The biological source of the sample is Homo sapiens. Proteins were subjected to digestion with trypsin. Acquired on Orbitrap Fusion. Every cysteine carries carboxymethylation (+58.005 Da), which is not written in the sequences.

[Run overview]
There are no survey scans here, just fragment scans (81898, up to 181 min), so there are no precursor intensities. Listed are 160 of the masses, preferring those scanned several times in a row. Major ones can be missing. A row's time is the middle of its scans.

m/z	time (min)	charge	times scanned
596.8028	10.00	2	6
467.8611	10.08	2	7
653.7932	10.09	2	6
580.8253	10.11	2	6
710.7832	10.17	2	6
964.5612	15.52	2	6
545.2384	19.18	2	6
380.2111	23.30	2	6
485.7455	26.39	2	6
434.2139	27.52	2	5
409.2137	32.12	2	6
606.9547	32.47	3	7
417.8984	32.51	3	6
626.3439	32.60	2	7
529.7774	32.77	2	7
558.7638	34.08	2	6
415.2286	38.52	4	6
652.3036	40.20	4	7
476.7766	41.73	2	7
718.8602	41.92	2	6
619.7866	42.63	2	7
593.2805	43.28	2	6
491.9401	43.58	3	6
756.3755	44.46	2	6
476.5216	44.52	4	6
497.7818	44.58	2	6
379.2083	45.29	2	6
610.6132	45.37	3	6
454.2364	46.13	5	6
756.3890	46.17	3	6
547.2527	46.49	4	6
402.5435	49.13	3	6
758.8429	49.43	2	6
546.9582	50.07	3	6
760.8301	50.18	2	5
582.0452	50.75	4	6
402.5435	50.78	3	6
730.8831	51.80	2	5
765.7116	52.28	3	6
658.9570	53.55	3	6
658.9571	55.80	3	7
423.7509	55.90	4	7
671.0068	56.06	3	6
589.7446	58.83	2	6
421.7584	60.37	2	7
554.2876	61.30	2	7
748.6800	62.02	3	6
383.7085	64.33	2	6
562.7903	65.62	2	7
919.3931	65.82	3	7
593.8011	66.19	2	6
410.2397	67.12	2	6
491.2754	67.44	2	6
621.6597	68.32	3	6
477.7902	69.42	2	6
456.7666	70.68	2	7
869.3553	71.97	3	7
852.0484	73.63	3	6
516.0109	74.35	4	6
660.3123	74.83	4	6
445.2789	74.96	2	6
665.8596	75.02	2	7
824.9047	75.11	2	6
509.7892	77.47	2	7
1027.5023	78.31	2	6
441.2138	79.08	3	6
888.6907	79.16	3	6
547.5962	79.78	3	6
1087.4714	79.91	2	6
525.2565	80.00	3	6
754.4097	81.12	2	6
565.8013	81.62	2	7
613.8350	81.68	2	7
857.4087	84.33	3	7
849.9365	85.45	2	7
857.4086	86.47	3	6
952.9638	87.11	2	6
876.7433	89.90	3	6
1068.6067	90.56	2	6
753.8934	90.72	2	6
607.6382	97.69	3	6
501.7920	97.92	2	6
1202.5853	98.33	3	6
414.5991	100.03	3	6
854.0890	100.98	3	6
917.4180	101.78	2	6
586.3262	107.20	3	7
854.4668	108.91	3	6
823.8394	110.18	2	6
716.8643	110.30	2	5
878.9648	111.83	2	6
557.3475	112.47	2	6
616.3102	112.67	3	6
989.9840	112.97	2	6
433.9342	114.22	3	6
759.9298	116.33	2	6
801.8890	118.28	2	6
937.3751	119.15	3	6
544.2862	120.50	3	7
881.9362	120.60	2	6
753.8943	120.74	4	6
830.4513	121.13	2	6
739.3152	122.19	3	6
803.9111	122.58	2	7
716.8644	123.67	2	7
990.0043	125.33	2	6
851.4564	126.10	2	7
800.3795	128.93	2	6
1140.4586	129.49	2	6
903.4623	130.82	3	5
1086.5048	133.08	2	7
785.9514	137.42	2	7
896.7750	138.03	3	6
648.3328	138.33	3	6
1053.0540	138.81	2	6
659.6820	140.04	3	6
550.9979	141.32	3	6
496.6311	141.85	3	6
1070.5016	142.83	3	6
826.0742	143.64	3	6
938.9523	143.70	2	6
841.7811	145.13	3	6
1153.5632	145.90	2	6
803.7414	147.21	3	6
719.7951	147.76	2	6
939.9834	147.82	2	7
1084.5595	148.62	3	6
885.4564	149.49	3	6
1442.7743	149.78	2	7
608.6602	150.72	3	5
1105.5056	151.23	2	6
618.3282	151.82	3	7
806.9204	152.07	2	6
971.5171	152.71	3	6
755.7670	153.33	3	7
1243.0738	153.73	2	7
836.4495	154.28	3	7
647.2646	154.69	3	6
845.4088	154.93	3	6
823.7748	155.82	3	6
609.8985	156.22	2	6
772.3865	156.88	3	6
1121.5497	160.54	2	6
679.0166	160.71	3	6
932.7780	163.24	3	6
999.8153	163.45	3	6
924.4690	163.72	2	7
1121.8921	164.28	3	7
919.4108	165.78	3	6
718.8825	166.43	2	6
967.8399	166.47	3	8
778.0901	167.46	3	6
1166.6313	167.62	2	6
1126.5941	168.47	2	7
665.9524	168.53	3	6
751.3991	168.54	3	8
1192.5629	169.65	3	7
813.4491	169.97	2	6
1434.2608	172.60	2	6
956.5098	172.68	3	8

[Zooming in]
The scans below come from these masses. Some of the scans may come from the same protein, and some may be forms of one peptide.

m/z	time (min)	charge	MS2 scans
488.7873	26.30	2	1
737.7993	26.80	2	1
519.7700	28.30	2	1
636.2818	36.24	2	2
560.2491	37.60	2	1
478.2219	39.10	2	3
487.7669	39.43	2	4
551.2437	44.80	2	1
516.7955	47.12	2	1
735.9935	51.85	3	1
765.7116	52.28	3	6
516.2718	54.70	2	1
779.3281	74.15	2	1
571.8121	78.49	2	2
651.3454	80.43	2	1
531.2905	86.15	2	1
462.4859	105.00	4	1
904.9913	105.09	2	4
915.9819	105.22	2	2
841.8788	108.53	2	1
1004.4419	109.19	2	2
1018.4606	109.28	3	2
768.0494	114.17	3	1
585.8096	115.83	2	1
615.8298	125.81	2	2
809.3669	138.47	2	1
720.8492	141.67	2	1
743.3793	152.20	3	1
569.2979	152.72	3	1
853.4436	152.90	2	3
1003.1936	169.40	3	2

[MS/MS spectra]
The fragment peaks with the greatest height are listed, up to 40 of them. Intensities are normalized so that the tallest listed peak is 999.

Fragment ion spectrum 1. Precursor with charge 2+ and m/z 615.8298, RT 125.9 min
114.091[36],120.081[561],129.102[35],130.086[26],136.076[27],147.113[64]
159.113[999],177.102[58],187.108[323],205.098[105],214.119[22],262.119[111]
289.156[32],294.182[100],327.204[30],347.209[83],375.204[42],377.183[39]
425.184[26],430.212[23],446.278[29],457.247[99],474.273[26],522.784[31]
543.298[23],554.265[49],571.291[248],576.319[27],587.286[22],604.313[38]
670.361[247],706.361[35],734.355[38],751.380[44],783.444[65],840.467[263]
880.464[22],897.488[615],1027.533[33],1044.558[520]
Annotation: 147.113 -> y1, 294.182 -> y2, 457.247 -> y3, 571.291 -> y4, 670.361 -> y5, 783.444 -> y6, 840.467 -> y7, 897.488 -> y8, 1044.558 -> y9, 522.784 -> y9(2+), 187.108 -> b2, 129.102 -> y1-H2O, 130.086 -> y1-NH3, 554.265 -> y4-NH3, 880.464 -> y8-NH3, 1027.533 -> y9-NH3, 430.212 -> b5-H2O, 543.298 -> b6-H2O, 159.113 -> a2, 177.102 -> int(FG-CO), 205.098 -> int(FG), 214.119 -> int(VN), 262.119 -> int(FGG), 327.204 -> int(LVN), 375.204 -> int(FGGL), 377.183 -> int(VNY), 425.184 -> int(NYF), 120.081 -> imm F, 136.076 -> imm Y
Best hit: SVFGGLVNYFK
Estimated confidence: very strong
Protein: Synaptosomal-associated protein 29 (SNAP29, O95721)

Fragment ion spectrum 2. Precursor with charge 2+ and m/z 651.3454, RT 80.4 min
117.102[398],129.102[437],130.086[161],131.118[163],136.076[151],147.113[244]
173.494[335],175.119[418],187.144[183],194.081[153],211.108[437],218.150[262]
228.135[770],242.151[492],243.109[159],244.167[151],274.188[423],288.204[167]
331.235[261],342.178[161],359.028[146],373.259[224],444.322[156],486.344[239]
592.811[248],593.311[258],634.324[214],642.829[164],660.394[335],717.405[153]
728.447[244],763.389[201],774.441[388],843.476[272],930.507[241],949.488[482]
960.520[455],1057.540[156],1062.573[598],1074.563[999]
Annotation: 147.113 -> y1, 218.150 -> y2, 331.235 -> y3, 444.322 -> y4, 660.394 -> y6, 774.441 -> y7, 960.520 -> y8, 1074.563 -> y9, 228.135 -> b2, 342.178 -> b3, 129.102 -> y1-H2O, 130.086 -> y1-NH3, 1057.540 -> y9-NH3, 592.811 -> y10-H2O(2+), 211.108 -> b2-NH3, 642.829 -> precursor-NH3(2+), 243.109 -> int(QN), 593.311 -> y10-H2O(2+) iso1
Best hit: VQNWNSEILAK
Estimated confidence: very strong
Protein: G-protein-signaling modulator 2 (GPSM2, P81274)

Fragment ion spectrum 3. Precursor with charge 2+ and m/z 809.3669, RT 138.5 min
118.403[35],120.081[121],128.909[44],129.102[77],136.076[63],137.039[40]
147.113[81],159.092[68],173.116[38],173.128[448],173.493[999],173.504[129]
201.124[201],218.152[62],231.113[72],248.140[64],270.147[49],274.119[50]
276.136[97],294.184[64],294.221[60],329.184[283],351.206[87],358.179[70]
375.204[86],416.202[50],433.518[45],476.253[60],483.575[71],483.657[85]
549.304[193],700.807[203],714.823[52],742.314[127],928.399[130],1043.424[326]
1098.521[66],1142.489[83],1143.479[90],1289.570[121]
Annotation: 147.113 -> y1, 294.184 -> y2, 351.206 -> y3, 549.304 -> y5, 928.399 -> y7, 1043.424 -> y8, 1142.489 -> y9, 1289.570 -> y10, 201.124 -> b2, 329.184 -> b3, 476.253 -> b4, 129.102 -> y1-H2O, 700.807 -> y11-NH3(2+), 173.128 -> a2, 248.140 -> int(QF-CO), 276.136 -> int(QF), 375.204 -> int(QFV), 120.081 -> imm F, 159.092 -> imm W
Best hit: SIQFVDW[Dioxidation]CPTGFK
Estimated confidence: strong
Protein: Tubulin alpha-1B chain (TUBA1B, P68363) (or a close relative)

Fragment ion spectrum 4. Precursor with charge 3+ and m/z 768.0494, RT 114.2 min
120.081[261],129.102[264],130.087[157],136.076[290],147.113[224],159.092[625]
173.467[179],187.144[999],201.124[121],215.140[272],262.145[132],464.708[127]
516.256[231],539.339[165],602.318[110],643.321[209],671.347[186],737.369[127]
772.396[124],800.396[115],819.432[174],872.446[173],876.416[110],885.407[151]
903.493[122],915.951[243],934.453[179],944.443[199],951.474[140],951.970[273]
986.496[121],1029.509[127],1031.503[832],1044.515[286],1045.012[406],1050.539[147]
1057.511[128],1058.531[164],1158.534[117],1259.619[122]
Annotation: 147.113 -> y1, 262.145 -> y2, 819.432 -> y8, 934.453 -> y9, 1031.503 -> y10, 516.256 -> y10(2+), 1259.619 -> y12, 872.446 -> y16(2+), 915.951 -> y17(2+), 951.474 -> y18(2+), 1044.515 -> y19(2+), 215.140 -> b2, 129.102 -> y1-H2O, 130.087 -> y1-NH3, 187.144 -> a2, 120.081 -> imm F, 159.092 -> imm W, 951.970 -> y18(2+) iso1, 1045.012 -> y19(2+) iso1
Best hit: TLWASTFVHDIPN[Deamidated]GSSQVVDK
Estimated confidence: strong
Protein: Isoform 3 of Zinc finger CCCH-type antiviral protein 1 (ZC3HAV1, Q7Z2W4-3)

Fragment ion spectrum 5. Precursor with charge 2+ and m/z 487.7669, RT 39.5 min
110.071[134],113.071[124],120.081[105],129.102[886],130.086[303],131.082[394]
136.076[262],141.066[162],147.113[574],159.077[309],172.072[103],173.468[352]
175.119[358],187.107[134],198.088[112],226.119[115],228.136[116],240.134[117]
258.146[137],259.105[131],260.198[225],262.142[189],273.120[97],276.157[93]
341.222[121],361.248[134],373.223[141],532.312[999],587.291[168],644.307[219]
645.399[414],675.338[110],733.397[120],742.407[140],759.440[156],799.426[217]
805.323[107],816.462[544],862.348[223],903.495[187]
Annotation: 147.113 -> y1, 260.198 -> y2, 361.248 -> y3, 532.312 -> y5, 645.399 -> y6, 759.440 -> y7, 816.462 -> y8, 903.495 -> y9, 159.077 -> b2, 129.102 -> y1-H2O, 130.086 -> y1-NH3, 258.146 -> y5-NH3(2+), 742.407 -> y7-NH3, 799.426 -> y8-NH3, 141.066 -> b2-H2O, 198.088 -> b3-H2O, 131.082 -> a2, 172.072 -> int(GN), 228.136 -> int(NL), 259.105 -> int(SGN), 273.120 -> int(GNT)
Best hit: ASGNLGNTLK
Estimated confidence: very strong
Protein: G-protein-signaling modulator 2 (GPSM2, P81274) (or a close relative)

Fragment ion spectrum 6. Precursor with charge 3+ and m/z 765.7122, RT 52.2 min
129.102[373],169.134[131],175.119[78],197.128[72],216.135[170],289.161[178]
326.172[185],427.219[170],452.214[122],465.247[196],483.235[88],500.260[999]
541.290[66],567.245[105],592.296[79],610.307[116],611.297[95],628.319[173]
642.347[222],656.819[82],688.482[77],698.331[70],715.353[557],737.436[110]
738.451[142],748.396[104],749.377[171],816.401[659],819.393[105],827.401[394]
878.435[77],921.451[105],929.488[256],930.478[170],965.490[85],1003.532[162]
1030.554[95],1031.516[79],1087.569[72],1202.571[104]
Annotation: 175.119 -> y1, 289.161 -> y2, 500.260 -> y4, 628.319 -> y5, 715.353 -> y6, 816.401 -> y7, 929.488 -> y8, 465.247 -> y8(2+), 1087.569 -> y10, 1202.571 -> y11, 827.401 -> y15(2+), 216.135 -> b2, 642.347 -> b6, 965.490 -> b9, 483.235 -> y4-NH3, 611.297 -> y5-NH3, 698.331 -> y6-NH3, 656.819 -> y12-H2O(2+), 1031.516 -> y19-H2O(2+), 169.134 -> int(PV-CO), 197.128 -> int(PV), 326.172 -> int(PVE), 427.219 -> int(PVET), 452.214 -> int(PPEQ), 567.245 -> int(PPEQN[Deamidated])
Best hit: SKPVETPPEQN[Deamidated]GTLTSQPNNR
Estimated confidence: weak
Protein: Synaptosomal-associated protein 29 (SNAP29, O95721), if the peptide is right

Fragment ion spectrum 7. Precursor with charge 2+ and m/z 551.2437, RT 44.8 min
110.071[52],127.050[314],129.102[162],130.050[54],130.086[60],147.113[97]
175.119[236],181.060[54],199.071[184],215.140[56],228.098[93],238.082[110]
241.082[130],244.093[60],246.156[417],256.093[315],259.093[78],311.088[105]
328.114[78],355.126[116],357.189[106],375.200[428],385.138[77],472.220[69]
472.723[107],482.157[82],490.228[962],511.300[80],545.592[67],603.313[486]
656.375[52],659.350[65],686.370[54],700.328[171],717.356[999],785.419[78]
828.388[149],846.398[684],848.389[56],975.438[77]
Annotation: 175.119 -> y1, 246.156 -> y2, 375.200 -> y3, 490.228 -> y4, 603.313 -> y5, 717.356 -> y6, 846.398 -> y7, 975.438 -> y8, 127.050 -> b2, 256.093 -> b3, 385.138 -> b4, 357.189 -> y3-H2O, 472.220 -> y4-H2O, 700.328 -> y6-NH3, 828.388 -> y7-H2O, 238.082 -> b3-H2O, 482.157 -> b5-NH3, 228.098 -> a3, 181.060 -> int(S[Dehydrated]E-H2O), 199.071 -> int(S[Dehydrated]E), 241.082 -> int(EE-H2O), 244.093 -> int(EN), 259.093 -> int(EE), 328.114 -> int(S[Dehydrated]EE)
Best hit: GS[Dehydrated]EENLDEAR
Estimated confidence: strong
Protein: Alpha-adducin (ADD1, P35611)

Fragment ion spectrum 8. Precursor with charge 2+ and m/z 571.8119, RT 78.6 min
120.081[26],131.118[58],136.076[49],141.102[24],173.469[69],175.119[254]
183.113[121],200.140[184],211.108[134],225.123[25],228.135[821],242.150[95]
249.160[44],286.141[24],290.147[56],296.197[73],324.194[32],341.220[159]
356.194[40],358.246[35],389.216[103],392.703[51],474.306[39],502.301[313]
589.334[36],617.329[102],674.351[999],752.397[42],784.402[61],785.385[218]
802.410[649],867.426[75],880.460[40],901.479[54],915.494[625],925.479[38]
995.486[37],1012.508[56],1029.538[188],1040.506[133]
Annotation: 175.119 -> y1, 290.147 -> y2, 389.216 -> y3, 502.301 -> y4, 617.329 -> y5, 674.351 -> y6, 802.410 -> y7, 915.494 -> y8, 1029.538 -> y9, 228.135 -> b2, 341.220 -> b3, 784.402 -> y7-H2O, 785.385 -> y7-NH3, 392.703 -> y7-H2O(2+), 1012.508 -> y9-NH3, 211.108 -> b2-NH3, 324.194 -> b3-NH3, 200.140 -> a2, 242.150 -> int(LQ), 286.141 -> int(GDI), 356.194 -> int(NLQ)
Best hit: INLQGDIVDR
Estimated confidence: very strong
Protein: Alpha-adducin (ADD1, P35611)

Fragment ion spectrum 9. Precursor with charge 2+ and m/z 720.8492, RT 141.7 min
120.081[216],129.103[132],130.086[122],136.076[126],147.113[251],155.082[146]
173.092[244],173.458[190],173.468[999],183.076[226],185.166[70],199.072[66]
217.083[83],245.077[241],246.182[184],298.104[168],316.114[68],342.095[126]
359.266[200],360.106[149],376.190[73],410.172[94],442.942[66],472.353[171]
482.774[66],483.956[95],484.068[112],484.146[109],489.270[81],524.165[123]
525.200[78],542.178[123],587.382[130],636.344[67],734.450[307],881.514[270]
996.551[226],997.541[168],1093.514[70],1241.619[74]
Annotation: 147.113 -> y1, 246.182 -> y2, 359.266 -> y3, 472.353 -> y4, 587.382 -> y5, 734.450 -> y6, 881.514 -> y7, 996.551 -> y8, 316.114 -> b3, 129.103 -> y1-H2O, 130.086 -> y1-NH3, 183.076 -> b2-H2O, 298.104 -> b3-H2O, 542.178 -> b5-H2O, 173.092 -> a2, 217.083 -> int(DE-CO), 245.077 -> int(DE), 342.095 -> int(DED-H2O), 360.106 -> int(DED), 376.190 -> int(FDI), 410.172 -> int(DFF), 489.270 -> int(FDIL), 525.200 -> int(DFFD), 120.081 -> imm F
Best hit: EADEDFFDILVK
Estimated confidence: very strong
Protein: G-protein-signaling modulator 2 (GPSM2, P81274)

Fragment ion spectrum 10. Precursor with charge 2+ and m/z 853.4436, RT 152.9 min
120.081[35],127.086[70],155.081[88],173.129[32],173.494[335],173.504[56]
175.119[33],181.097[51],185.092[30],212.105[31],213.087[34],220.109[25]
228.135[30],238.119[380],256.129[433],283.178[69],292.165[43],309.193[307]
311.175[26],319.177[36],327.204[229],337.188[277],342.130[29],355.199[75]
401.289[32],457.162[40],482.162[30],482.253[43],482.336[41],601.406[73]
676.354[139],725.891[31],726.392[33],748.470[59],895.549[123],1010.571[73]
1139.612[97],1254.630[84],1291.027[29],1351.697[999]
Annotation: 175.119 -> y1, 401.289 -> y3, 601.406 -> y5, 748.470 -> y6, 895.549 -> y7, 1010.571 -> y8, 1139.612 -> y9, 1254.630 -> y10, 1351.697 -> y11, 676.354 -> y11(2+), 725.891 -> y12(2+), 155.081 -> b2, 256.129 -> b3, 355.199 -> b4, 238.119 -> b3-H2O, 337.188 -> b4-H2O, 127.086 -> a2, 228.135 -> a3, 327.204 -> a4, 185.092 -> int(PD-CO), 213.087 -> int(PD), 342.130 -> int(PDE), 457.162 -> int(PDED), 120.081 -> imm F, 726.392 -> y12(2+) iso1
Best hit: GPTVPDEDFFSLILR
Estimated confidence: very strong
Protein: G-protein-signaling modulator 2 (GPSM2, P81274)

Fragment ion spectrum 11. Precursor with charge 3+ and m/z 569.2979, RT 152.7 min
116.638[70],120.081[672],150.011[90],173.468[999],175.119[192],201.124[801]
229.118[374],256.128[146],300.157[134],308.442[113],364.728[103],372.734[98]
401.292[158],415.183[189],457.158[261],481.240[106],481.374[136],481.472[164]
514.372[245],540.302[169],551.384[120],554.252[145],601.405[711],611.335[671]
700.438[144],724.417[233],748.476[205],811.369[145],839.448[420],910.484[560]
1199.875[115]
Same neutral mass as scan 10, in a different charge state and at about the same time. Shared peaks include that scan's b3, y1, y3, y5 and y6.
Annotation: 175.119 -> y1, 401.292 -> y3, 514.372 -> y4, 601.405 -> y5, 748.476 -> y6, 256.128 -> b3, 457.158 -> int(PDED), 120.081 -> imm F
Best hit: GPTVPDEDFFSLILR
Estimated confidence: strong
Protein: G-protein-signaling modulator 2 (GPSM2, P81274)

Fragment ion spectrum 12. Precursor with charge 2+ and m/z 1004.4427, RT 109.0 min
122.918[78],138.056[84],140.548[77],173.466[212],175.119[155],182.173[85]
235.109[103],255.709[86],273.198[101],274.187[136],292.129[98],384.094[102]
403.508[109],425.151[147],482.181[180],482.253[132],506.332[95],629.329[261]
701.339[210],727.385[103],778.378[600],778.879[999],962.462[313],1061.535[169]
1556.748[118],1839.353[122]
Annotation: 175.119 -> y1, 274.187 -> y2, 629.329 -> y5, 962.462 -> y8, 1061.535 -> y9, 701.339 -> y12(2+), 778.378 -> y14(2+), 235.109 -> b2, 292.129 -> b3, 778.879 -> y14(2+) iso1
Best hit: SFGCPGPQDVGEFPEEVR
Estimated confidence: very strong
Protein: G-protein-signaling modulator 2 (GPSM2, P81274)

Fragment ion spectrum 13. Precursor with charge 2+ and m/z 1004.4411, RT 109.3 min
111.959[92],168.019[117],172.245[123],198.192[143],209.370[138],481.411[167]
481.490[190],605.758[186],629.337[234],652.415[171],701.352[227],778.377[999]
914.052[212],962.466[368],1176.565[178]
Same precursor as scan 12 and at about the same time. Recurring here: that scan's y5, y8 and y14(2+).
Annotation: 629.337 -> y5, 962.466 -> y8, 1176.565 -> y10, 778.377 -> y14(2+)
Best hit: SFGCPGPQDVGEFPEEVR
Estimated confidence: weak
Protein: G-protein-signaling modulator 2 (GPSM2, P81274), if the peptide is right

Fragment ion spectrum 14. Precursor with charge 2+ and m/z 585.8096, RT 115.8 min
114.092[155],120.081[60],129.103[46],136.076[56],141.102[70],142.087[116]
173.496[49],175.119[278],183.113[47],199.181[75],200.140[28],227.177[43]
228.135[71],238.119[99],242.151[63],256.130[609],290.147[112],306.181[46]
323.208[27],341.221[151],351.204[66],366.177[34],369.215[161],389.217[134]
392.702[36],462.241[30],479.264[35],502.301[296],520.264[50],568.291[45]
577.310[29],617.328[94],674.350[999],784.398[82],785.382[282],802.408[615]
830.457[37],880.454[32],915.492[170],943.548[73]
Compared with scan 8, this peptide measures about 28.00 Da heavier. Shared peaks include that scan's y1, y2, y3, y4, y5, y6, y7 and y8. Moved by the same mass: scan 8's b2 to 256.130, b3 to 369.215.
Annotation: 175.119 -> y1, 290.147 -> y2, 389.217 -> y3, 502.301 -> y4, 617.328 -> y5, 674.350 -> y6, 802.408 -> y7, 915.492 -> y8, 142.087 -> b1, 256.130 -> b2, 369.215 -> b3, 784.398 -> y7-H2O, 785.382 -> y7-NH3, 392.702 -> y7-H2O(2+), 238.119 -> b2-H2O, 351.204 -> b3-H2O, 479.264 -> b4-H2O, 114.092 -> a1, 228.135 -> a2, 341.221 -> a3, 242.151 -> int(LQ)
Best hit: [Formyl]-INLQGDIVDR
Estimated confidence: strong
Protein: Alpha-adducin (ADD1, P35611)

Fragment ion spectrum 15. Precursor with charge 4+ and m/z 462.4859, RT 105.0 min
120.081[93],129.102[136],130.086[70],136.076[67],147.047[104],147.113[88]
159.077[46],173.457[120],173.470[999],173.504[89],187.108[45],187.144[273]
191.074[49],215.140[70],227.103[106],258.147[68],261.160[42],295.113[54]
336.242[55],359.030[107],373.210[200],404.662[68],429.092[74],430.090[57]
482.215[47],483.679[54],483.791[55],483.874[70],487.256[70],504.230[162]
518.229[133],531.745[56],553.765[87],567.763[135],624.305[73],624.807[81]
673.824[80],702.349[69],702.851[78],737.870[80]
Annotation: 147.113 -> y1, 187.108 -> y3(2+), 487.256 -> y4, 673.824 -> y12(2+), 702.349 -> y13(2+), 737.870 -> y14(2+), 215.140 -> b2, 373.210 -> b4, 129.102 -> y1-H2O, 130.086 -> y1-NH3, 258.147 -> y2-H2O, 187.144 -> a2, 702.851 -> y13(2+) iso1
Best hit: TLASAGGPDNLVLLNPEK + a calcium ion in place of two protons (+37.947 Da) (site open)
Estimated confidence: weak
Protein: Alpha-adducin (ADD1, P35611), if the peptide is right

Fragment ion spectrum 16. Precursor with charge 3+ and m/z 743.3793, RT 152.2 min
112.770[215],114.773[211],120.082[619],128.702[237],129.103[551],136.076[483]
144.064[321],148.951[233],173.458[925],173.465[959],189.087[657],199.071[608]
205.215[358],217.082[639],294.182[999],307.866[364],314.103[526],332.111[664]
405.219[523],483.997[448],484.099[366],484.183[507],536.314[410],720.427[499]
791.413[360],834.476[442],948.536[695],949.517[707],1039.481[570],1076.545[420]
Annotation: 294.182 -> y2, 536.314 -> y4, 720.427 -> y6, 834.476 -> y7, 217.082 -> b2, 332.111 -> b3, 1039.481 -> b9, 129.103 -> y1-H2O, 405.219 -> y3-H2O, 199.071 -> b2-H2O, 314.103 -> b3-H2O, 189.087 -> a2, 120.082 -> imm F
Best hit: DTDFGLKDFLQNNALLEFK
Estimated confidence: strong
Protein: G-protein-signaling modulator 2 (GPSM2, P81274)

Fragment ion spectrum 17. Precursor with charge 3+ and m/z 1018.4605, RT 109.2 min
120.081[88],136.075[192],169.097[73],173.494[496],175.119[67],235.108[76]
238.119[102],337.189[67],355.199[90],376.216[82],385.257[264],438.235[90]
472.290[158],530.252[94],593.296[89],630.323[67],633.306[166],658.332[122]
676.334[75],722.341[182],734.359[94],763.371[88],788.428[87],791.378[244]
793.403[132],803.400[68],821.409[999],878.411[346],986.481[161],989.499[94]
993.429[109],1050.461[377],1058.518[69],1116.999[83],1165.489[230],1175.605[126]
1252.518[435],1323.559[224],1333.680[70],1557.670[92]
Annotation: 175.119 -> y1, 385.257 -> y3, 472.290 -> y4, 633.306 -> y5, 734.359 -> y6, 791.378 -> y7, 878.411 -> y8, 993.429 -> y9, 1050.461 -> y10, 1165.489 -> y11, 1252.518 -> y12, 1323.559 -> y13, 1557.670 -> y15, 1116.999 -> y22(2+), 593.296 -> b5, 722.341 -> b6, 821.409 -> b7, 989.499 -> b9, 1175.605 -> b11, 1333.680 -> b13, 803.400 -> b7-H2O, 1058.518 -> b10-H2O, 530.252 -> b10-NH3(2+), 630.323 -> b12-NH3(2+), 658.332 -> b13-H2O(2+), 169.097 -> int(PA), 235.108 -> int(SF), 355.199 -> int(VPAS), 120.081 -> imm F, 136.075 -> imm Y
Best hit: KYSDVEVPASVTGYSFASDGDSGTCSPLR
Estimated confidence: very strong
Protein: Alpha-adducin (ADD1, P35611)

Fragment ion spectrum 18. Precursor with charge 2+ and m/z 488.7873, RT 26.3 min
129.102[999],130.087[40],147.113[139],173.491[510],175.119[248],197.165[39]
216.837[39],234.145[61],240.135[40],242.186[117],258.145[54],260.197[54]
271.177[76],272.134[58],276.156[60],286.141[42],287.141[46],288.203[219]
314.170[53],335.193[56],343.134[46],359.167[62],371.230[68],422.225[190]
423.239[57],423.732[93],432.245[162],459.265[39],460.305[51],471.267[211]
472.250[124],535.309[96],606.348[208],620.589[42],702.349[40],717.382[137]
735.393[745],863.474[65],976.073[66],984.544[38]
Annotation: 147.113 -> y1, 234.145 -> y2, 335.193 -> y3, 422.225 -> y4, 535.309 -> y5, 606.348 -> y6, 735.393 -> y7, 863.474 -> y8, 432.245 -> y8(2+), 242.186 -> b2, 371.230 -> b3, 129.102 -> y1-H2O, 130.087 -> y1-NH3, 717.382 -> y7-H2O, 423.239 -> y8-H2O(2+), 423.732 -> y8-NH3(2+), 240.135 -> int(KE-H2O), 258.145 -> int(KE), 314.170 -> int(EAI)
Best hit: LKEAISTSK
Estimated confidence: very strong
Protein: Synaptosomal-associated protein 29 (SNAP29, O95721)

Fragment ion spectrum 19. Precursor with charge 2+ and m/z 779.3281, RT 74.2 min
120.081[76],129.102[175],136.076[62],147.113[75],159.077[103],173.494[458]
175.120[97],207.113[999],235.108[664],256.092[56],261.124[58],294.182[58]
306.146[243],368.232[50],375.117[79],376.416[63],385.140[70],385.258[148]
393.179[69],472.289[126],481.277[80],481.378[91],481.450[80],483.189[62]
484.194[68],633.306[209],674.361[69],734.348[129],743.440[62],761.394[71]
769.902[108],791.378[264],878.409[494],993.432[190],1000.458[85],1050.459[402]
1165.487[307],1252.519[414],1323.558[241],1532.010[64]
Compared with scan 17, the neutral mass is about 1495.72 Da lighter. Shared peaks include that scan's y6, y7, y8, y9, y10, y11, y12 and y13.
Annotation: 175.120 -> y1, 385.258 -> y3, 472.289 -> y4, 633.306 -> y5, 734.348 -> y6, 791.378 -> y7, 878.409 -> y8, 993.432 -> y9, 1050.459 -> y10, 1165.487 -> y11, 1252.519 -> y12, 1323.558 -> y13, 235.108 -> b2, 306.146 -> b3, 393.179 -> b4, 368.232 -> y3-NH3, 207.113 -> a2, 159.077 -> int(AS), 375.117 -> int(SDGD), 120.081 -> imm F
Best hit: SFASDGDSGTCSPLR
Estimated confidence: very strong
Protein: Alpha-adducin (ADD1, P35611)

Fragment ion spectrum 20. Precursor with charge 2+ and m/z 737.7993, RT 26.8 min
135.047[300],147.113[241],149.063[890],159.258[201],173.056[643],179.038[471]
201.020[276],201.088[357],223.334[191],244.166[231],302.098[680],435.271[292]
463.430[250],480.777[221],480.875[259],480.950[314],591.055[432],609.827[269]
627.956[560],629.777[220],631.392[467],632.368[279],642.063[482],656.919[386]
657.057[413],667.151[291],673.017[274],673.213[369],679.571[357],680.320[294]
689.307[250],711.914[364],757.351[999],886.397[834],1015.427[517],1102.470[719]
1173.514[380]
Annotation: 147.113 -> y1, 244.166 -> y2, 757.351 -> y8, 886.397 -> y9, 1015.427 -> y10, 1102.470 -> y11, 1173.514 -> y12, 173.056 -> b2, 302.098 -> b3
Best hit: GDEASEEGQN[Ammonia-loss]GSSPK
Estimated confidence: moderate
Alternatives: GDEASEEGQ[Ammonia-loss]NGSSPK (very weak)
The peaks do not settle the modification site.
Protein: Alpha-adducin (ADD1, P35611), if the peptide is right

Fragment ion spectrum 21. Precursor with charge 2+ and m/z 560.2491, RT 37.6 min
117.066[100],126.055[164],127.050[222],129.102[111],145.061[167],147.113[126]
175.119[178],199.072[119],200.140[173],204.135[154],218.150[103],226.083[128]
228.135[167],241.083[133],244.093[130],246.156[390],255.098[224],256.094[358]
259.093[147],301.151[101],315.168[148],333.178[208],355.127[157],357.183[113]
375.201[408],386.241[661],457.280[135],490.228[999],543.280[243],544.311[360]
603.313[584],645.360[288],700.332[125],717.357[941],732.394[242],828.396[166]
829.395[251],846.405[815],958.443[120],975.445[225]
Relative to scan 7, the neutral mass is about 18.01 Da heavier. Recurring here: scan 7's y1, y2, y3, y4, y5, y6, y7 and y8. Moved by the same mass: that scan's b2 to 145.061.
Annotation: 175.119 -> y1, 246.156 -> y2, 375.201 -> y3, 490.228 -> y4, 603.313 -> y5, 717.357 -> y6, 846.405 -> y7, 975.445 -> y8, 145.061 -> b2, 700.332 -> y6-NH3, 828.396 -> y7-H2O, 127.050 -> b2-H2O, 256.094 -> b3-H2O, 117.066 -> a2, 200.140 -> int(NL-CO), 226.083 -> int(EN-H2O), 228.135 -> int(NL), 241.083 -> int(EE-H2O), 244.093 -> int(EN), 259.093 -> int(EE)
Best hit: GSEENLDEAR
Estimated confidence: very strong
Protein: Alpha-adducin (ADD1, P35611)

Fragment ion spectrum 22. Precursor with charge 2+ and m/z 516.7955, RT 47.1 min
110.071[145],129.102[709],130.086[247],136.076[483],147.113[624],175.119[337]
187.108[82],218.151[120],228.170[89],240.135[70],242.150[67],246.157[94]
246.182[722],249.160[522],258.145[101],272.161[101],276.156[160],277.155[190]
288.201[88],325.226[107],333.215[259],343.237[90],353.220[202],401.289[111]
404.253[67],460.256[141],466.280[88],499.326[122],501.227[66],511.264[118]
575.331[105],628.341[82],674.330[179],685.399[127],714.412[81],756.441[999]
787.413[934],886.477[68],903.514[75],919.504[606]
Annotation: 147.113 -> y1, 246.182 -> y2, 685.399 -> y6, 756.441 -> y7, 919.504 -> y8, 460.256 -> y8(2+), 277.155 -> b2, 575.331 -> b5, 787.413 -> b7, 886.477 -> b8, 129.102 -> y1-H2O, 130.086 -> y1-NH3, 228.170 -> y2-H2O, 249.160 -> a2, 136.076 -> imm Y
Best hit: IYAARPDVK
Estimated confidence: very strong
Protein: Alpha-adducin (ADD1, P35611)

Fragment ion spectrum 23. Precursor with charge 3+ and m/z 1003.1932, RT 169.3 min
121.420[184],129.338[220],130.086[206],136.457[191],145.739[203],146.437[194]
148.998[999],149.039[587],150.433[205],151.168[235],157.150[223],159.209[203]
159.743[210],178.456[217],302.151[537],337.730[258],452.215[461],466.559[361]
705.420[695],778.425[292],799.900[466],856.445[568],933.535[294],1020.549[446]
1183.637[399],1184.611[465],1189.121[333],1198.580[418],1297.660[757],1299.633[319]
Annotation: 705.420 -> y7, 933.535 -> y9, 1020.549 -> y10, 1183.637 -> y11, 1198.580 -> b10, 1297.660 -> b11, 799.900 -> b14(2+), 856.445 -> b15(2+), 130.086 -> y1-NH3, 302.151 -> int(PFG)
Best hit: VN[Deamidated]SEQEHFLIVPFGLLYSEVTASSLVK
Estimated confidence: moderate
Protein: Alpha-adducin (ADD1, P35611), if the peptide is right

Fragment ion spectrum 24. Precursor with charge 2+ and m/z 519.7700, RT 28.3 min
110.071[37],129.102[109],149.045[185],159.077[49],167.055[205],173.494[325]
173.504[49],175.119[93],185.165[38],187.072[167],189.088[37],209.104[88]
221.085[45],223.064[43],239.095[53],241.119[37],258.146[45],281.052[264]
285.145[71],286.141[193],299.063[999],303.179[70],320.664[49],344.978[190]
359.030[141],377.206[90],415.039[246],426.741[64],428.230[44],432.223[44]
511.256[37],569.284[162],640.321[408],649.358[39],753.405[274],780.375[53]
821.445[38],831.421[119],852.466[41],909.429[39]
Annotation: 175.119 -> y1, 303.179 -> y2, 432.223 -> y3, 569.284 -> y4, 285.145 -> y4(2+), 640.321 -> y5, 320.664 -> y5(2+), 753.405 -> y6, 377.206 -> y6(2+), 852.466 -> y7, 426.741 -> y7(2+), 187.072 -> b2, 286.141 -> b3, 159.077 -> a2, 258.146 -> a3, 511.256 -> precursor-NH3(2+), 110.071 -> imm H
Best hit: DAVIAHEQR
Estimated confidence: very strong
Protein: G-protein-signaling modulator 2 (GPSM2, P81274)

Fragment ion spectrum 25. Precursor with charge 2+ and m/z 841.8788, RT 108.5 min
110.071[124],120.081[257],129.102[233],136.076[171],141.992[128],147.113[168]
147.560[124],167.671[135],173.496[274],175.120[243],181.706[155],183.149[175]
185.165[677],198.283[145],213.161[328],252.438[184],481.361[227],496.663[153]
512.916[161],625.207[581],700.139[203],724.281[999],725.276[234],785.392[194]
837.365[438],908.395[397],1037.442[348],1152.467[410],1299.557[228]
Annotation: 175.120 -> y1, 625.207 -> y4, 724.281 -> y5, 837.365 -> y6, 908.395 -> y7, 1037.442 -> y8, 1152.467 -> y9, 1299.557 -> y10, 213.161 -> b2, 185.165 -> a2, 120.081 -> imm F
Best hit: VLGNFDEAIVCCQR
Estimated confidence: very strong
Protein: G-protein-signaling modulator 2 (GPSM2, P81274)

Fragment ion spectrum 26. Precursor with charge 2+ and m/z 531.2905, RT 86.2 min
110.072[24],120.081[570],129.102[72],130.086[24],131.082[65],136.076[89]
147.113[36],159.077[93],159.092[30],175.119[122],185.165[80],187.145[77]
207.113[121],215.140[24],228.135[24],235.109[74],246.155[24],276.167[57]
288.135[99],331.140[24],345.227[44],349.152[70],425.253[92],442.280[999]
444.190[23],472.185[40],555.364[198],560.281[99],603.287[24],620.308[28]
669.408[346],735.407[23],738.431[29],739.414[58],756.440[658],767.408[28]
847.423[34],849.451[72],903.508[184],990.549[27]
Annotation: 175.119 -> y1, 345.227 -> y3, 442.280 -> y4, 555.364 -> y5, 669.408 -> y6, 756.440 -> y7, 903.508 -> y8, 990.549 -> y9, 159.077 -> b2, 620.308 -> b6, 425.253 -> y4-NH3, 738.431 -> y7-H2O, 739.414 -> y7-NH3, 288.135 -> b3-H2O, 131.082 -> a2, 207.113 -> int(SF-CO), 228.135 -> int(NL), 235.109 -> int(SF), 331.140 -> int(FSN-H2O), 349.152 -> int(FSN), 120.081 -> imm F
Best hit: ASFSNLPGLR
Estimated confidence: very strong
Protein: G-protein-signaling modulator 2 (GPSM2, P81274)

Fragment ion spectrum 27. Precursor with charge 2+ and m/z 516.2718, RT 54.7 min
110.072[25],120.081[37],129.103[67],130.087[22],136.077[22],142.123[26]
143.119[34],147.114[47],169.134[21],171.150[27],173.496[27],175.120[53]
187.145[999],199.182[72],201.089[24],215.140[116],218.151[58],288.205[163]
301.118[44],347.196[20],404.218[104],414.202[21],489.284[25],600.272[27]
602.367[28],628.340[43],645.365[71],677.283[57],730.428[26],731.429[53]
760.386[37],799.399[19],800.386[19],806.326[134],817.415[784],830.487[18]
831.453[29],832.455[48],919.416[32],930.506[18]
Annotation: 147.114 -> y1, 218.151 -> y2, 347.196 -> y3, 404.218 -> y4, 645.365 -> y6, 760.386 -> y7, 817.415 -> y8, 930.506 -> y9, 215.140 -> b2, 628.340 -> b6, 129.103 -> y1-H2O, 130.087 -> y1-NH3, 799.399 -> y8-H2O, 800.386 -> y8-NH3, 187.145 -> a2, 201.089 -> int(EA), 301.118 -> int(GDQ), 414.202 -> int(IGDQ)
Best hit: TIGDQLGEAK
Estimated confidence: very strong
Protein: G-protein-signaling modulator 2 (GPSM2, P81274)

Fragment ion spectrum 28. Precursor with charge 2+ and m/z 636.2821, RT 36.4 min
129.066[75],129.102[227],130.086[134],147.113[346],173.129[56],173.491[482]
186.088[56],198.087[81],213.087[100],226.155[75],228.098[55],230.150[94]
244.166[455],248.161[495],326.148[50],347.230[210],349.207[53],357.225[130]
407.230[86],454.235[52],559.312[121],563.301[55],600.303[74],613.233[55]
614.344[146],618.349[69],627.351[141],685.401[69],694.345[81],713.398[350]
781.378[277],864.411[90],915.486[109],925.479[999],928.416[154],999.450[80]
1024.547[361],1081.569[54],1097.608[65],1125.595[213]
Annotation: 147.113 -> y1, 244.166 -> y2, 407.230 -> y3, 694.345 -> y6, 781.378 -> y7, 928.416 -> y8, 999.450 -> y9, 129.066 -> b2, 186.088 -> b3, 129.102 -> y1-H2O, 130.086 -> y1-NH3, 226.155 -> y2-H2O, 864.411 -> y8-CH4SO, 326.148 -> b5-H2O
Best hit: GAGSAM[Oxidation]STDAYPK
Estimated confidence: very strong
Protein: Synaptosomal-associated protein 29 (SNAP29, O95721)

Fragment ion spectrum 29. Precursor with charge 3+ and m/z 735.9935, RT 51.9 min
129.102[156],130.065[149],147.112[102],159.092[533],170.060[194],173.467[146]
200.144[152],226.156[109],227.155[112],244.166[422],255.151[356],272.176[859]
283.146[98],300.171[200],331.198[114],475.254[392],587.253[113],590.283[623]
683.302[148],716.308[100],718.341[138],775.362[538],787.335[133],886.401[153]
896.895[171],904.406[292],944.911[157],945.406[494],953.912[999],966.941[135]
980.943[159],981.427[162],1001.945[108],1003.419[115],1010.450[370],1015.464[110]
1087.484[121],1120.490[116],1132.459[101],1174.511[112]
Annotation: 147.112 -> y1, 244.166 -> y2, 331.198 -> y3, 475.254 -> y5, 590.283 -> y6, 718.341 -> y7, 775.362 -> y8, 904.406 -> y9, 1120.490 -> y11, 896.895 -> y18(2+), 953.912 -> y19(2+), 1010.450 -> y20(2+), 300.171 -> b2, 1015.464 -> b9, 716.308 -> b13(2+), 129.102 -> y1-H2O, 226.156 -> y2-H2O, 587.253 -> y12-H2O(2+), 944.911 -> y19-H2O(2+), 945.406 -> y19-NH3(2+), 1001.945 -> y20-NH3(2+), 272.176 -> a2, 159.092 -> imm W
Best hit: WLNSGRGDEASEEGQN[Deamidated]GSSPK
Estimated confidence: very strong
Protein: Alpha-adducin (ADD1, P35611)

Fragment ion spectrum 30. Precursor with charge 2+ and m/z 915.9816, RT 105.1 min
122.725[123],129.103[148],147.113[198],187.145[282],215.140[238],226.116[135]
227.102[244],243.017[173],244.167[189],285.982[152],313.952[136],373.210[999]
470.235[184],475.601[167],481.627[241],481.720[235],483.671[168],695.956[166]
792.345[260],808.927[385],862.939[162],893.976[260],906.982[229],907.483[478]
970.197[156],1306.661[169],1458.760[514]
Annotation: 147.113 -> y1, 808.927 -> y16(2+), 215.140 -> b2, 373.210 -> b4, 792.345 -> b9, 1458.760 -> b15, 129.103 -> y1-H2O, 187.145 -> a2, 906.982 -> precursor-H2O(2+), 907.483 -> precursor-NH3(2+), 227.102 -> int(PE)
Best hit: TLASAGGPDNLVLLNPEK, carrying a sodium ion in place of a proton (+21.982 Da) at an undetermined site
Estimated confidence: weak
Protein: Alpha-adducin (ADD1, P35611), if the peptide is right

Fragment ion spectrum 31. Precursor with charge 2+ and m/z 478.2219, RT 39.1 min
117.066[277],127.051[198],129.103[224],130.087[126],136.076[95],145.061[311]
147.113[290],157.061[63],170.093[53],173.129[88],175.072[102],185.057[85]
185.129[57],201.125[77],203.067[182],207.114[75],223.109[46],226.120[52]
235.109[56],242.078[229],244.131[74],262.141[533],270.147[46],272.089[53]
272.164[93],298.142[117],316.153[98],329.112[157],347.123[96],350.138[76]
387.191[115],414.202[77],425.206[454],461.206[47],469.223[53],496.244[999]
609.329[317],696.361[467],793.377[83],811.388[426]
Annotation: 147.113 -> y1, 262.141 -> y2, 425.206 -> y3, 496.244 -> y4, 609.329 -> y5, 696.361 -> y6, 811.388 -> y7, 145.061 -> b2, 347.123 -> b4, 129.103 -> y1-H2O, 130.087 -> y1-NH3, 244.131 -> y2-H2O, 793.377 -> y7-H2O, 127.051 -> b2-H2O, 242.078 -> b3-H2O, 329.112 -> b4-H2O, 117.066 -> a2, 469.223 -> precursor-H2O(2+), 173.129 -> int(SI-CO), 175.072 -> int(SD-CO), 185.057 -> int(SD-H2O), 185.129 -> int(IA), 201.125 -> int(SI), 203.067 -> int(SD), 207.114 -> int(AY-CO), 235.109 -> int(AY), 272.164 -> int(SIA), 298.142 -> int(DSI-H2O), 316.153 -> int(DSI), 350.138 -> int(AYD), 387.191 -> int(DSIA), 136.076 -> imm Y
Best hit: GSDSIAYDK
Estimated confidence: very strong
Protein: Alpha-adducin (ADD1, P35611)

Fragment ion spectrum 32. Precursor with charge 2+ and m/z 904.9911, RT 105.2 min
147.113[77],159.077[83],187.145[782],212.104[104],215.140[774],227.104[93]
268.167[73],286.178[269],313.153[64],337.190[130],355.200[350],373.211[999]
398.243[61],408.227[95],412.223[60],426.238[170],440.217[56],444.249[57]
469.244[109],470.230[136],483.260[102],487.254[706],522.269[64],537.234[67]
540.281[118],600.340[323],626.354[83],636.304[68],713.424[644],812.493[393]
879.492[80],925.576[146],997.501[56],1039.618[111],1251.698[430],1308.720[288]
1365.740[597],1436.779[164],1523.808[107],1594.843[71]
Annotation: 147.113 -> y1, 487.254 -> y4, 600.340 -> y5, 713.424 -> y6, 812.493 -> y7, 925.576 -> y8, 1039.618 -> y9, 1251.698 -> y11, 626.354 -> y11(2+), 1308.720 -> y12, 1365.740 -> y13, 1523.808 -> y15, 1594.843 -> y16, 215.140 -> b2, 286.178 -> b3, 373.211 -> b4, 444.249 -> b5, 997.501 -> b11, 1436.779 -> b15, 469.244 -> y4-H2O, 470.230 -> y4-NH3, 268.167 -> b3-H2O, 355.200 -> b4-H2O, 426.238 -> b5-H2O, 483.260 -> b6-H2O, 540.281 -> b7-H2O, 187.145 -> a2, 159.077 -> int(AS), 212.104 -> int(NP), 227.104 -> int(PE), 440.217 -> int(PDNL)
Best hit: TLASAGGPDNLVLLNPEK
Estimated confidence: very strong
Protein: Alpha-adducin (ADD1, P35611)

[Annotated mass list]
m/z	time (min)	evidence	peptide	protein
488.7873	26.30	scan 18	LKEAISTSK	SNAP29
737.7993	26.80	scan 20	GDEASEEGQN[Ammonia-loss]GSSPK (uncertain)	ADD1, if the peptide is right
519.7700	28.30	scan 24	DAVIAHEQR	GPSM2
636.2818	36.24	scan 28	GAGSAM[Oxidation]STDAYPK	SNAP29
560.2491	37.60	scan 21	GSEENLDEAR	ADD1
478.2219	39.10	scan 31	GSDSIAYDK	ADD1
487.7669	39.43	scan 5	ASGNLGNTLK	GPSM2 (or a close relative)
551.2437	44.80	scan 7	GS[Dehydrated]EENLDEAR	ADD1
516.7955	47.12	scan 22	IYAARPDVK	ADD1
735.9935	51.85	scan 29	WLNSGRGDEASEEGQN[Deamidated]GSSPK	ADD1
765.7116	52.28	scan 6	SKPVETPPEQN[Deamidated]GTLTSQPNNR (only a guess)	SNAP29, if the peptide is right
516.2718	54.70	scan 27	TIGDQLGEAK	GPSM2
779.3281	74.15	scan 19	SFASDGDSGTCSPLR	ADD1
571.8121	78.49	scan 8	INLQGDIVDR	ADD1
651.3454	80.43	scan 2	VQNWNSEILAK	GPSM2
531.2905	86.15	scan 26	ASFSNLPGLR	GPSM2
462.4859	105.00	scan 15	TLASAGGPDNLVLLNPEK with a calcium ion in place of two protons (+37.947 Da); the site is not settled (only a guess)	ADD1, if the peptide is right
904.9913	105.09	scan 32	TLASAGGPDNLVLLNPEK	ADD1
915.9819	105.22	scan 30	TLASAGGPDNLVLLNPEK + a sodium ion in place of a proton (+21.982 Da) (site open) (only a guess)	ADD1, if the peptide is right
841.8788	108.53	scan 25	VLGNFDEAIVCCQR	GPSM2
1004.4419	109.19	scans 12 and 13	SFGCPGPQDVGEFPEEVR	GPSM2
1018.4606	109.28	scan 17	KYSDVEVPASVTGYSFASDGDSGTCSPLR	ADD1
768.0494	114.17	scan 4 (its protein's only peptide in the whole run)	TLWASTFVHDIPN[Deamidated]GSSQVVDK	ZC3HAV1 (rests on one peptide)
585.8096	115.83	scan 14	[Formyl]-INLQGDIVDR	ADD1
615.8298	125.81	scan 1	SVFGGLVNYFK	SNAP29
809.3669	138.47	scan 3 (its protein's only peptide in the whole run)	SIQFVDW[Dioxidation]CPTGFK	TUBA1B (or a close relative) (rests on one peptide)
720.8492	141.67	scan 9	EADEDFFDILVK	GPSM2
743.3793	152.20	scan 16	DTDFGLKDFLQNNALLEFK	GPSM2
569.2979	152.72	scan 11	GPTVPDEDFFSLILR	GPSM2
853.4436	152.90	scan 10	GPTVPDEDFFSLILR	GPSM2
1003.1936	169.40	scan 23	VN[Deamidated]SEQEHFLIVPFGLLYSEVTASSLVK (uncertain)	ADD1, if the peptide is right

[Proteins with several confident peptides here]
- Scans 1, 18 and 28: 3 peptides of Synaptosomal-associated protein 29 (SNAP29, O95721). These scans cover residues 114-124, 146-154 and 179-191 of its 258 residues. Scan 6 may belong here too.
- Scans 2, 5, 9, 10, 11, 12, 16, 24, 25, 26 and 27: 10 peptides of G-protein-signaling modulator 2 (GPSM2, P81274). These scans cover residues 94-127, 158-175, 220-228, 422-432, 564-573, 592-603, 623-637 and 657-675 of its 684 residues. 1 of the peptides could also come from a close relative. Scan 13 may belong here too.
- Scans 7, 8, 14, 17, 19, 21, 22, 29, 31 and 32: 8 peptides of Alpha-adducin (ADD1, P35611). These scans cover residues 132-140, 200-209, 227-235, 331-348, 406-434, 447-467 and 585-594 of its 737 residues. Scans 15, 20, 23 and 30 may belong here too.